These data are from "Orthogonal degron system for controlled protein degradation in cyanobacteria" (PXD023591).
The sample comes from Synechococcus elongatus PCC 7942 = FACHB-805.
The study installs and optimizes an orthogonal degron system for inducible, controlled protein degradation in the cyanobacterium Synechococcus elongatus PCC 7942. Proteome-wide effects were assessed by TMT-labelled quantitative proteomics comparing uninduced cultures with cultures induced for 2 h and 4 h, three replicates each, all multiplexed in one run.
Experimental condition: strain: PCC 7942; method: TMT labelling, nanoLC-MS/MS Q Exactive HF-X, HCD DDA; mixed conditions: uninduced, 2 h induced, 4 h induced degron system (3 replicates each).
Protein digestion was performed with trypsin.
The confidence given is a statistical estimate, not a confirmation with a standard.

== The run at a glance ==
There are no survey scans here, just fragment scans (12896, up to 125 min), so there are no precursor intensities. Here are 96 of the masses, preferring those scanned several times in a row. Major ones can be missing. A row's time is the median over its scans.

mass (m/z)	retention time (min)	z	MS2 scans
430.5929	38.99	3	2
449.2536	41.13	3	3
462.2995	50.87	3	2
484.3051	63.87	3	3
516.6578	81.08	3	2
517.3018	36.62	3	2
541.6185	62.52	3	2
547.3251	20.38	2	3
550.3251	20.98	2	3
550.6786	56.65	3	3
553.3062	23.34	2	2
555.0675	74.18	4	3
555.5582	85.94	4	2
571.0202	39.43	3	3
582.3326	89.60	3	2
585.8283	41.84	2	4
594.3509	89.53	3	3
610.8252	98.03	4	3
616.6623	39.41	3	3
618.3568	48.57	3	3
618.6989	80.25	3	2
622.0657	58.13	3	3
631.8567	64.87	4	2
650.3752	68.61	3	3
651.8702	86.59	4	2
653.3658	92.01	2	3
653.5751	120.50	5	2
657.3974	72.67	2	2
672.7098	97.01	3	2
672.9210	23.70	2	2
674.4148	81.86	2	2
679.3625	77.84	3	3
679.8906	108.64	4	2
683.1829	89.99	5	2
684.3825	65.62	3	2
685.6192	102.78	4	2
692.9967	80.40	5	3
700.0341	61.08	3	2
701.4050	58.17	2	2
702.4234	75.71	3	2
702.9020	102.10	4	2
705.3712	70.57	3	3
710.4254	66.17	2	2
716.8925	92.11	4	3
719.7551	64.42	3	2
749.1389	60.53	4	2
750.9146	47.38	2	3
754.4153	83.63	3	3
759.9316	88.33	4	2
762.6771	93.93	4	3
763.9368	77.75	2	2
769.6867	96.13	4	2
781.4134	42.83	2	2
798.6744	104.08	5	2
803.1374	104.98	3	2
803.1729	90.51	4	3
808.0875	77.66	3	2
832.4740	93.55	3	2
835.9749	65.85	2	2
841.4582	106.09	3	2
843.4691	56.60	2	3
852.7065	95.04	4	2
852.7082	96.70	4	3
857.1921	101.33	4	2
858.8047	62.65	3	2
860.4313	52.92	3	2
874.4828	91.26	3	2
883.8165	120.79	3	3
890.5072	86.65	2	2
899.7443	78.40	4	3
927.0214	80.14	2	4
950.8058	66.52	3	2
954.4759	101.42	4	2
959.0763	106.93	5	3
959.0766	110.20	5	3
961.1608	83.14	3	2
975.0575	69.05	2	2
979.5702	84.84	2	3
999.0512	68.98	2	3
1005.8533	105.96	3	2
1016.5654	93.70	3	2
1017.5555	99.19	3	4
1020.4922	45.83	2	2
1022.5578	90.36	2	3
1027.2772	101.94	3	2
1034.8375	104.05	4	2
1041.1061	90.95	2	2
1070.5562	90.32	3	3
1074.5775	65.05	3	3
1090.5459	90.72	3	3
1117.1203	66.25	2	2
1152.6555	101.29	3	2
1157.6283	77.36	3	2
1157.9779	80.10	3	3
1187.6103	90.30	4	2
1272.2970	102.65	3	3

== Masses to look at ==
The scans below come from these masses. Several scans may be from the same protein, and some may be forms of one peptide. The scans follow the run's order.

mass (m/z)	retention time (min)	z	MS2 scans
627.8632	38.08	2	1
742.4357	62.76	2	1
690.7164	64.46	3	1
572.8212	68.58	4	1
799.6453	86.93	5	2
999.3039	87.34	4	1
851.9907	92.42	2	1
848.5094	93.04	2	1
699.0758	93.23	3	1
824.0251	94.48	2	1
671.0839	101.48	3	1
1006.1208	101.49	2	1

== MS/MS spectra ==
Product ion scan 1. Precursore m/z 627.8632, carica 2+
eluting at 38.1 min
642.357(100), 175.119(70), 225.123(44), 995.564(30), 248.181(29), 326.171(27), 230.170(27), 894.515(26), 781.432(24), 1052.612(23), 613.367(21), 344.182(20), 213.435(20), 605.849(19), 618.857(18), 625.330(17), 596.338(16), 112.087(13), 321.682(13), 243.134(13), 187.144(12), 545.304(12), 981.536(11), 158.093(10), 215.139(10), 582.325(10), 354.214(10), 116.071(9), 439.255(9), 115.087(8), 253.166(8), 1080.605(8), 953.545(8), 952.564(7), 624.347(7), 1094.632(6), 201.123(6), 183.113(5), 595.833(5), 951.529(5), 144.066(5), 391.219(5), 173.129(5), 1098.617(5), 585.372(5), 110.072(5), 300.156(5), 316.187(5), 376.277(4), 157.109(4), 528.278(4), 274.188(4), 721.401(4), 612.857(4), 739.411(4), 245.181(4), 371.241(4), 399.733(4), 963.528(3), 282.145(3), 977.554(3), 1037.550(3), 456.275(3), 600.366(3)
Best candidate: [+42.0106]-TVTLRPPSSVR
ID confidence: 0.99
From: Nitrate import permease protein NrtB (nrtB, P38044)
Annotation:
175.119 → y1
274.188 → y2
545.304 → y5
642.357 → y6
321.682 → y6(2+)
399.733 → y7(2+)
456.275 → y8(2+)
144.066 → b1
243.134 → b2
344.182 → b3
613.367 → b5
981.536 → b9
1080.605 → b10
157.109 → y1-18
158.093 → y1-17
528.278 → y5-17
624.347 → y6-18
625.330 → y6-17
781.432 → y7-17
391.219 → y7-17(2+)
995.564 → y9-17
1094.632 → y10-17
225.123 → b2-18
326.171 → b3-18
439.255 → b4-18
596.338 → b5-17
963.528 → b9-18
116.071 → a1
215.139 → a2
316.187 → a3
585.372 → a5
953.545 → a9
1052.612 → a10
618.857 → precursor-18(2+)
173.129 → internal VT-28
183.113 → internal VT-18
201.123 → internal VT
282.145 → internal PPS
371.241 → internal TLR
112.087 → immonium R-17

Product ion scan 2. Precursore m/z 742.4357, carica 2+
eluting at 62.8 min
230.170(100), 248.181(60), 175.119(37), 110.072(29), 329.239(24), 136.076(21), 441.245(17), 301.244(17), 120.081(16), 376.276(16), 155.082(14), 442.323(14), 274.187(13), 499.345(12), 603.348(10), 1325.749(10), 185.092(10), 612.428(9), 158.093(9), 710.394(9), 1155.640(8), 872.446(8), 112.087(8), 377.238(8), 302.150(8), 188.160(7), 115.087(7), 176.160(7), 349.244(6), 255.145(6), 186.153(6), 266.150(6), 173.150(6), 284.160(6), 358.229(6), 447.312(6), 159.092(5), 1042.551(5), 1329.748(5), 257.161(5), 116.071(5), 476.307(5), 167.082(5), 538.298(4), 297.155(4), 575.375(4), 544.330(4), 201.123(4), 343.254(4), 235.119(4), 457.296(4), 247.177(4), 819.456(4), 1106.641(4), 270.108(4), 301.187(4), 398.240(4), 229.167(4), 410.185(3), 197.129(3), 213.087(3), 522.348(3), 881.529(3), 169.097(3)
Best candidate: [+229.1629]-VIGLPGDTVEVR
ID confidence: 0.99
From: Signal peptidase I (Synpcc7942_0487, Q31R00)
Annotation:
175.119 → y1
274.187 → y2
603.348 → y5
872.446 → y8
1042.551 → y10
1155.640 → y11
329.239 → b1
442.323 → b2
499.345 → b3
612.428 → b4
881.529 → b7
158.093 → y1-17
257.161 → y2-17
301.244 → a1
270.108 → internal PGD
112.087 → immonium R-17
230.170 → tag ion

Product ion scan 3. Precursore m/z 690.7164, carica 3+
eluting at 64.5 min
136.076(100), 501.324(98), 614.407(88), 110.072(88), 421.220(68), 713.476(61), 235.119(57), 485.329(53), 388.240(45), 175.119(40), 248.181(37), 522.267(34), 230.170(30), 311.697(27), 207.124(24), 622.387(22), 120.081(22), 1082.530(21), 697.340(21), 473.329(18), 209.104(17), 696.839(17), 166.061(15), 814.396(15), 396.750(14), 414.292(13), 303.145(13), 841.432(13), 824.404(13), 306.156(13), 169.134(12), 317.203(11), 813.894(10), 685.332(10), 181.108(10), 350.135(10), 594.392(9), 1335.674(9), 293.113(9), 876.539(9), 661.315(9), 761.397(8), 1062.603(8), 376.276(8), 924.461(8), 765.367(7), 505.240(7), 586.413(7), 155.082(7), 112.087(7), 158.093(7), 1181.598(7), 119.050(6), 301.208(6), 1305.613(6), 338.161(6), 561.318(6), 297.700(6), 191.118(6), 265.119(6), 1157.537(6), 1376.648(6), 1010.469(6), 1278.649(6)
Best candidate: [+229.1629]-AIAHLGPVGTYAEMAALR
ID confidence: 0.99
From: Prephenate dehydratase (pheA, Q31PV8)
Annotation:
175.119 → y1
561.318 → y5
761.397 → y7
924.461 → y8
1082.530 → y10
1181.598 → y11
1278.649 → y12
1335.674 → y13
301.208 → b1
414.292 → b2
485.329 → b3
622.387 → b4
311.697 → b4(2+)
396.750 → b6(2+)
158.093 → y1-17
594.392 → a4
110.072 → immonium H
112.087 → immonium R-17
136.076 → immonium Y
230.170 → tag ion
Further peaks fit a co-eluting peptide: [+229.1629]-SAIIVYEGAPHAFFADYRPSYR, charge 4, m/z 690.61; its peaks: b2 388.240, b3 501.324, y4 522.267, b4 614.407, b5 713.476, y6 841.432, b6 876.539, b8 1062.603

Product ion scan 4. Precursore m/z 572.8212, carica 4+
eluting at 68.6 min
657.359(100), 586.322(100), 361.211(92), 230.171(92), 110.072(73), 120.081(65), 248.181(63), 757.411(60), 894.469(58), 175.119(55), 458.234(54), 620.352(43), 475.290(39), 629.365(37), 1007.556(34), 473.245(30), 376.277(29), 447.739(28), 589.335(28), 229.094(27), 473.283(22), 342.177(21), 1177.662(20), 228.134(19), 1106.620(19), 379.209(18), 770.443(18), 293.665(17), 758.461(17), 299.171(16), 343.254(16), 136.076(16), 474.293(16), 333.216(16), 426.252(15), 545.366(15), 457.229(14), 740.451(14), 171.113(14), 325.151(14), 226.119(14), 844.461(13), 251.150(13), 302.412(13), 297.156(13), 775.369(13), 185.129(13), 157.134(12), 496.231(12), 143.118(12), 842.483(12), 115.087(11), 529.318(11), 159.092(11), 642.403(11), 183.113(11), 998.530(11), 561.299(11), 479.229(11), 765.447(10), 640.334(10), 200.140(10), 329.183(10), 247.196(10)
Best candidate: [+229.1629]-MPQALNNIAVIHHFLGQR
ID confidence: 0.99
From: Photosystem I assembly protein Ycf3 (ycf3, Q31KR8)
Annotation:
175.119 → y1
473.283 → y4
620.352 → y5
757.411 → y6
379.209 → y6(2+)
894.469 → y7
447.739 → y7(2+)
1007.556 → y8
1106.620 → y9
1177.662 → y10
589.335 → y10(2+)
361.211 → b1
586.322 → b3
657.359 → b4
770.443 → b5
998.530 → b7
640.334 → b4-17
333.216 → a1
629.365 → a4
143.118 → internal AV-28
157.134 → internal AL-28
171.113 → internal AV
185.129 → internal AL
200.140 → internal LN-28
226.119 → internal PQ
228.134 → internal LN
229.094 → internal NN
251.150 → internal IH
297.156 → internal PQA
299.171 → internal ALN
342.177 → internal LNN
110.072 → immonium H
120.081 → immonium F
230.171 → tag ion

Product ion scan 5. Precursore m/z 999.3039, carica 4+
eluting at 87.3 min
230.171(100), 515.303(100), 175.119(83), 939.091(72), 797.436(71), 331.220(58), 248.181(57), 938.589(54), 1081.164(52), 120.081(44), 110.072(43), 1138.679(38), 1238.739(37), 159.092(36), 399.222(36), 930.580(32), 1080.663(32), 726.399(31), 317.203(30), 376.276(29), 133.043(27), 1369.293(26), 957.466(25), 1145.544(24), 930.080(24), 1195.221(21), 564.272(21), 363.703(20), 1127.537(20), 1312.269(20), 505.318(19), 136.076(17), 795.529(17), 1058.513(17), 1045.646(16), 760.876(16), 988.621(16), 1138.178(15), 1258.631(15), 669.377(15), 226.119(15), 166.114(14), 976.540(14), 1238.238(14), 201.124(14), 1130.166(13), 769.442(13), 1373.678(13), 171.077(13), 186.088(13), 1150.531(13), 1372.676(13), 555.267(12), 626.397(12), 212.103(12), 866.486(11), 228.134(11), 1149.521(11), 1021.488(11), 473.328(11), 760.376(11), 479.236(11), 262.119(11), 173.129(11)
Best candidate: [+229.1629]-SPTPGGAC[+57.0215]TSLNFSLDANVPGALVK[+229.1629]PLQILADRR
ID confidence: 0.90
From: Prephenate dehydratase (pheA, Q31PV8)
Annotation:
175.119 → y1
331.220 → y2
166.114 → y2(2+)
938.589 → y15(2+)
1080.663 → y18(2+)
1138.178 → y19(2+)
1238.238 → y21(2+)
317.203 → b1
515.303 → b3
669.377 → b5
726.399 → b6
797.436 → b7
957.466 → b8
1058.513 → b9
1145.544 → b10
1258.631 → b11
1372.676 → b12
930.080 → y15-17(2+)
1127.537 → b10-18
769.442 → a7
173.129 → internal SL-28
186.088 → internal AN
201.124 → internal SL
212.103 → internal PGG
226.119 → internal PGA
228.134 → internal LN
262.119 → internal NF
795.529 → internal PGALVK[+229.1629]
120.081 → immonium F
133.043 → immonium C(cam)
230.171 → tag ion
930.580 → y15-17(2+)+i
939.091 → y15(2+)+i
1081.164 → y18(2+)+i
1138.679 → y19(2+)+i
1238.739 → y21(2+)+i
1373.678 → b12+i

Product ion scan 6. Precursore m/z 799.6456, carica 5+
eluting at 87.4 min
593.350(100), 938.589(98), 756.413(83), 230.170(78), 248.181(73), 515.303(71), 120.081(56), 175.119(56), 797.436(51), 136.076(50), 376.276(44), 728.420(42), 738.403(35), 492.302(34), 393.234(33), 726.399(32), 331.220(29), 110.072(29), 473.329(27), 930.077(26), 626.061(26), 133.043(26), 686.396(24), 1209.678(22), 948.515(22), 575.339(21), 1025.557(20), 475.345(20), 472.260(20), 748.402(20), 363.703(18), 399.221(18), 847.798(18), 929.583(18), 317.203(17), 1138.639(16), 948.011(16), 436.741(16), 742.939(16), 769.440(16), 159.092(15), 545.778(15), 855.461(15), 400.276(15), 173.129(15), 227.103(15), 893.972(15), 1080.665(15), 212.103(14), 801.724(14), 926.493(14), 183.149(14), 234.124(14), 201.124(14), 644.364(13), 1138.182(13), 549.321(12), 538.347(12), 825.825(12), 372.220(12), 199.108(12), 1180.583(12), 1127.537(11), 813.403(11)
Same neutral mass as scan 5, at another charge and at about the same time. Recurring here: that scan's b3, b6, b7, y1, y2, y15(2+), y18(2+) and y19(2+).
Best candidate: [+229.1629]-SPTPGGAC[+57.0215]TSLNFSLDANVPGALVK[+229.1629]PLQILADRR
ID confidence: 0.90
From: Prephenate dehydratase (pheA, Q31PV8)
Annotation:
175.119 → y1
331.220 → y2
938.589 → y15(2+)
626.061 → y15(3+)
1080.665 → y18(2+)
1138.182 → y19(2+)
825.825 → y21(3+)
317.203 → b1
515.303 → b3
726.399 → b6
797.436 → b7
929.583 → y15-18(2+)
930.077 → y15-17(2+)
1127.537 → b10-18
769.440 → a7
212.103 → internal PGG
120.081 → immonium F
133.043 → immonium C(cam)
230.170 → tag ion
Further peaks fit a co-eluting peptide: [+229.1629]-AVPM[+15.9949]VEAM[+15.9949]VALVLC[+57.0215]DHLLR, charge 3, m/z 800.10; its peaks: b2 400.276, y4 538.347, b4 644.364, y6 813.403, y7 926.493, y8 1025.557, y9 1138.639, y10 1209.678

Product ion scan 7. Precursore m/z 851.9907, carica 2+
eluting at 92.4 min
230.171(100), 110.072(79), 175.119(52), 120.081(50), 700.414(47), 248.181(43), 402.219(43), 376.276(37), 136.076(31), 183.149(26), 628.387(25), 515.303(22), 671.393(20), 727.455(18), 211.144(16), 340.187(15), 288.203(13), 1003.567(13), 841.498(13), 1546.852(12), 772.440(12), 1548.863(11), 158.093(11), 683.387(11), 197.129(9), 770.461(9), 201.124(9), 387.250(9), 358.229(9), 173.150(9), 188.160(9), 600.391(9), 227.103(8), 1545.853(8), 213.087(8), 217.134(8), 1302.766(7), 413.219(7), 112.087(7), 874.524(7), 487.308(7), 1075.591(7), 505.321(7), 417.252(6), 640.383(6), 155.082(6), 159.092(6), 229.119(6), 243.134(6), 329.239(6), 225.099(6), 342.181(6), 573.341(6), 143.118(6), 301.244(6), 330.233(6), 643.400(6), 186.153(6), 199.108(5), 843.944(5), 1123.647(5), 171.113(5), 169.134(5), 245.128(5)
Best candidate: [+229.1629]-GDIIVFEPPFALR
ID confidence: 0.99
From: Signal peptidase I (Synpcc7942_0487, Q31R00)
Annotation:
175.119 → y1
288.203 → y2
700.414 → y6
1075.591 → y9
402.219 → b2
515.303 → b3
628.387 → b4
727.455 → b5
874.524 → b6
1003.567 → b7
158.093 → y1-17
683.387 → y6-17
487.308 → a3
600.391 → a4
342.181 → internal PPF
413.219 → internal PPFA
112.087 → immonium R-17
120.081 → immonium F
230.171 → tag ion

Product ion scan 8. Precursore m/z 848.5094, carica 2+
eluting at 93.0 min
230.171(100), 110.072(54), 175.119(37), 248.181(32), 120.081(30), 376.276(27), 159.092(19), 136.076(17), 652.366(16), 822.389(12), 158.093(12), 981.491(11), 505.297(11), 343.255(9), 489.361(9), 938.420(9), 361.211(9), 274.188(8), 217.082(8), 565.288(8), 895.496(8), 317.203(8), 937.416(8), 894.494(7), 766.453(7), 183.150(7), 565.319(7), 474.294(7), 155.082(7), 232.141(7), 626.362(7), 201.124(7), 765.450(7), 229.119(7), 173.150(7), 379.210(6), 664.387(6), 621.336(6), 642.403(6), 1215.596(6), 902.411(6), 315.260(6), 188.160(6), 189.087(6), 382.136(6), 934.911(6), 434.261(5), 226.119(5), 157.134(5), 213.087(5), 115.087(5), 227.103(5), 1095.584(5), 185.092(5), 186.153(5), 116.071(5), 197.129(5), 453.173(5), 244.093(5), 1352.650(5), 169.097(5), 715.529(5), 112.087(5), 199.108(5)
Best candidate: [+229.1629]-SFTVMADLILK[+229.1629]
ID confidence: 0.90
From: Photosystem I assembly protein Ycf3 (ycf3, Q31KR8)
Annotation:
376.276 → y1
489.361 → y2
715.529 → y4
317.203 → b1
565.319 → b3
664.387 → b4
981.491 → b7
120.081 → immonium F
230.171 → tag ion
Further peaks fit a co-eluting peptide: [+229.1629]-GFAFIEM[+15.9949]EEDAHEDAAISELDGAEWFGR, charge 4, m/z 847.64; its peaks: y1 175.119, y2 232.141, y3 379.210, b2 434.261, b3 505.297, y4 565.288, b4 652.366, b5 765.450, y7 822.389, b6 894.494, y8 937.416

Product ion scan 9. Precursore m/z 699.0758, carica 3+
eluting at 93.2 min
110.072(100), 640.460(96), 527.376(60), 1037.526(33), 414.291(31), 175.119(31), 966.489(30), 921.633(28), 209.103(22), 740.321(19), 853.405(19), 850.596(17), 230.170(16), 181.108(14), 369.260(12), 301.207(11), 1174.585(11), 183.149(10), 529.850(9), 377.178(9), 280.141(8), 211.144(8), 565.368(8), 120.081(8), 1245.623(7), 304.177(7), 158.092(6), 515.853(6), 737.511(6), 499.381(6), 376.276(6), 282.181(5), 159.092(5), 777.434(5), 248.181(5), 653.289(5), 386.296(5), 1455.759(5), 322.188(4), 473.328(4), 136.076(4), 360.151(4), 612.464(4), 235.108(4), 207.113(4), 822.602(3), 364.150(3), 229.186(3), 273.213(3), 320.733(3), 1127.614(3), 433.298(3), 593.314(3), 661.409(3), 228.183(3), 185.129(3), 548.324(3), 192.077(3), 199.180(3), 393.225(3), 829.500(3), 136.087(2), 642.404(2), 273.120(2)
Best candidate: [+229.1629]-ALILPIAHALISFESDR
ID confidence: 0.99
From: Prephenate dehydratase (pheA, Q31PV8)
Annotation:
175.119 → y1
377.178 → y3
653.289 → y5
740.321 → y6
853.405 → y7
966.489 → y8
1037.526 → y9
1174.585 → y10
1245.623 → y11
1455.759 → y13
301.207 → b1
414.291 → b2
527.376 → b3
640.460 → b4
737.511 → b5
850.596 → b6
921.633 → b7
529.850 → b8(2+)
565.368 → b9(2+)
158.092 → y1-17
273.120 → y2-17
360.151 → y3-17
273.213 → a1
386.296 → a2
499.381 → a3
612.464 → a4
822.602 → a6
181.108 → internal AH-28
183.149 → internal LP-28
185.129 → internal IA
207.113 → internal SF-28
209.103 → internal AH
211.144 → internal LP
235.108 → internal SF
280.141 → internal AHA
282.181 → internal PIA
322.188 → internal IAH
364.150 → internal SFE
393.225 → internal IAHA
110.072 → immonium H
120.081 → immonium F
230.170 → tag ion

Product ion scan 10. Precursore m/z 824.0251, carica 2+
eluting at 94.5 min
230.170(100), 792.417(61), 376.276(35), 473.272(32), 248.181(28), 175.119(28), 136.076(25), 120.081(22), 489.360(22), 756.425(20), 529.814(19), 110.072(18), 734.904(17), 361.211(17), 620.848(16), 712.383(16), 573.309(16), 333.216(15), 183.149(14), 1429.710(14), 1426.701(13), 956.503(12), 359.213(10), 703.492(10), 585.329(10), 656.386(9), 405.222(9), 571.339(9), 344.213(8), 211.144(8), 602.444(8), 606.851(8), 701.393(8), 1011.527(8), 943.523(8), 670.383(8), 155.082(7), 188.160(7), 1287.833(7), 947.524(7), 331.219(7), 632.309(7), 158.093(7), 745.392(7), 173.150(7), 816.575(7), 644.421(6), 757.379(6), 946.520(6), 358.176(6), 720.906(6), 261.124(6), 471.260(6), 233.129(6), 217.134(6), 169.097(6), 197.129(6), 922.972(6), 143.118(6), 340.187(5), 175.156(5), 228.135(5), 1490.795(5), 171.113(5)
Best candidate: [+229.1629]-MPPYILTLLK[+229.1629]
ID confidence: 0.99
From: Methyltransferase domain-containing protein (Synpcc7942_2054, Q31LI5)
Annotation:
376.276 → y1
489.360 → y2
602.444 → y3
703.492 → y4
816.575 → y5
361.211 → b1
333.216 → a1
136.076 → immonium Y
230.170 → tag ion

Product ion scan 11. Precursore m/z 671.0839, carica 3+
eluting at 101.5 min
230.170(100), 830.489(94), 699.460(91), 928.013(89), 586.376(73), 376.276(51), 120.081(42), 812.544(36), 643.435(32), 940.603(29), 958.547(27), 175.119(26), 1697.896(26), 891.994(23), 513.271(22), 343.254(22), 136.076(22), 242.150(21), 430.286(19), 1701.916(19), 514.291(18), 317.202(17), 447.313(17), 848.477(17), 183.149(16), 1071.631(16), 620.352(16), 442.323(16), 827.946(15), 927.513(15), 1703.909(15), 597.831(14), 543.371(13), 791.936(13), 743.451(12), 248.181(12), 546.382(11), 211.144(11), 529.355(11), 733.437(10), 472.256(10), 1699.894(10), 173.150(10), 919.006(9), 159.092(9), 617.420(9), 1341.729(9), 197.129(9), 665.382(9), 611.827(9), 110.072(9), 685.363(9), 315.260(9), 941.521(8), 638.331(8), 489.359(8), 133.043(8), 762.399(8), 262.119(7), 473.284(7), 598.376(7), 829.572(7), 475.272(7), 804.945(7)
Best candidate: [+229.1629]-LVSGILQIQPLFNIAR
ID confidence: 0.99
From: Methyltransferase domain-containing protein (Synpcc7942_2054, Q31LI5)
Annotation:
175.119 → y1
473.284 → y4
620.352 → y5
733.437 → y6
830.489 → y7
958.547 → y8
1071.631 → y9
343.254 → b1
442.323 → b2
529.355 → b3
586.376 → b4
699.460 → b5
812.544 → b6
940.603 → b7
941.521 → y8-17
315.260 → a1
472.256 → internal PLFN
120.081 → immonium F
230.170 → tag ion

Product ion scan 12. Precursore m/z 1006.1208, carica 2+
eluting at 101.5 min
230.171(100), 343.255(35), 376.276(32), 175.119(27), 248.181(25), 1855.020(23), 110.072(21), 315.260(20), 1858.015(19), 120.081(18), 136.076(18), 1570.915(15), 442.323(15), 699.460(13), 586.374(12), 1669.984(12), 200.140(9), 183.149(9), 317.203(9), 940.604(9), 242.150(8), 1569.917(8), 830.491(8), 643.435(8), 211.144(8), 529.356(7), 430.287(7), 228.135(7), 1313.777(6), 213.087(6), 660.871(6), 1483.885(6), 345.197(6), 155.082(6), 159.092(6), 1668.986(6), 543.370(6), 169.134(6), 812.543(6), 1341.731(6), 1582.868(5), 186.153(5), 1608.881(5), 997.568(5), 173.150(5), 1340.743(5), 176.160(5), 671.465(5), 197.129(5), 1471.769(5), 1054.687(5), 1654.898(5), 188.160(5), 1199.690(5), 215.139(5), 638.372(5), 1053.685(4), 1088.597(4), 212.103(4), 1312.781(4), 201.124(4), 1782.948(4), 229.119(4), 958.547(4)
Same neutral mass as scan 11, at another charge and at about the same time. The peaks in common include scan 11's b3, b4, b5, b6, b7, y1, y7 and y8.
Best candidate: [+229.1629]-LVSGILQIQPLFNIAR
ID confidence: 0.99
From: Methyltransferase domain-containing protein (Synpcc7942_2054, Q31LI5)
Annotation:
175.119 → y1
830.491 → y7
958.547 → y8
1199.690 → y10
1312.781 → y11
1569.917 → y14
1668.986 → y15
343.255 → b1
442.323 → b2
529.356 → b3
586.374 → b4
699.460 → b5
812.543 → b6
940.604 → b7
1053.685 → b8
315.260 → a1
671.465 → a5
120.081 → immonium F
230.171 → tag ion
1054.687 → b8+i
1313.777 → y11+i
1570.915 → y14+i

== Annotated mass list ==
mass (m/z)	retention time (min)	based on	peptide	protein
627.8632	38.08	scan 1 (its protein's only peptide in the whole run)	[+42.0106]-TVTLRPPSSVR	nrtB (rests on one peptide)
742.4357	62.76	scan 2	[+229.1629]-VIGLPGDTVEVR	Signal peptidase I (Q31R00)
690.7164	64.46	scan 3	[+229.1629]-AIAHLGPVGTYAEMAALR	pheA
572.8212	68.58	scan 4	[+229.1629]-MPQALNNIAVIHHFLGQR	ycf3
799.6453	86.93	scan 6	[+229.1629]-SPTPGGAC[+57.0215]TSLNFSLDANVPGALVK[+229.1629]PLQILADRR	pheA
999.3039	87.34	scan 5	[+229.1629]-SPTPGGAC[+57.0215]TSLNFSLDANVPGALVK[+229.1629]PLQILADRR	pheA
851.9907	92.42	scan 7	[+229.1629]-GDIIVFEPPFALR	Signal peptidase I (Q31R00)
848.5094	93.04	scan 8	[+229.1629]-SFTVMADLILK[+229.1629]	ycf3
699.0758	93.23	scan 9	[+229.1629]-ALILPIAHALISFESDR	pheA
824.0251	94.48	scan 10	[+229.1629]-MPPYILTLLK[+229.1629]	Methyltransferase domain-containing protein (Q31LI5)
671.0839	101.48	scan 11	[+229.1629]-LVSGILQIQPLFNIAR	Methyltransferase domain-containing protein (Q31LI5)
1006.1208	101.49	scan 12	[+229.1629]-LVSGILQIQPLFNIAR	Methyltransferase domain-containing protein (Q31LI5)

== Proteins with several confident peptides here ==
- Scans 2 and 7: 2 peptides of Signal peptidase I (Synpcc7942_0487, Q31R00). These scans cover residues 82-94 and 106-117 of its 220 residues.
- Scans 3, 5, 6 and 9: 3 peptides of Prephenate dehydratase (pheA, Q31PV8). These scans cover residues 5-22, 88-104 and 189-222 of its 291 residues.
- Scans 4 and 8: 2 peptides of Photosystem I assembly protein Ycf3 (ycf3, Q31KR8). These scans cover residues 14-24 and 105-122 of its 173 residues.
- Scans 10, 11 and 12: 2 peptides of Methyltransferase domain-containing protein (Synpcc7942_2054, Q31LI5). These scans cover residues 15-30 and 261-270 of its 313 residues.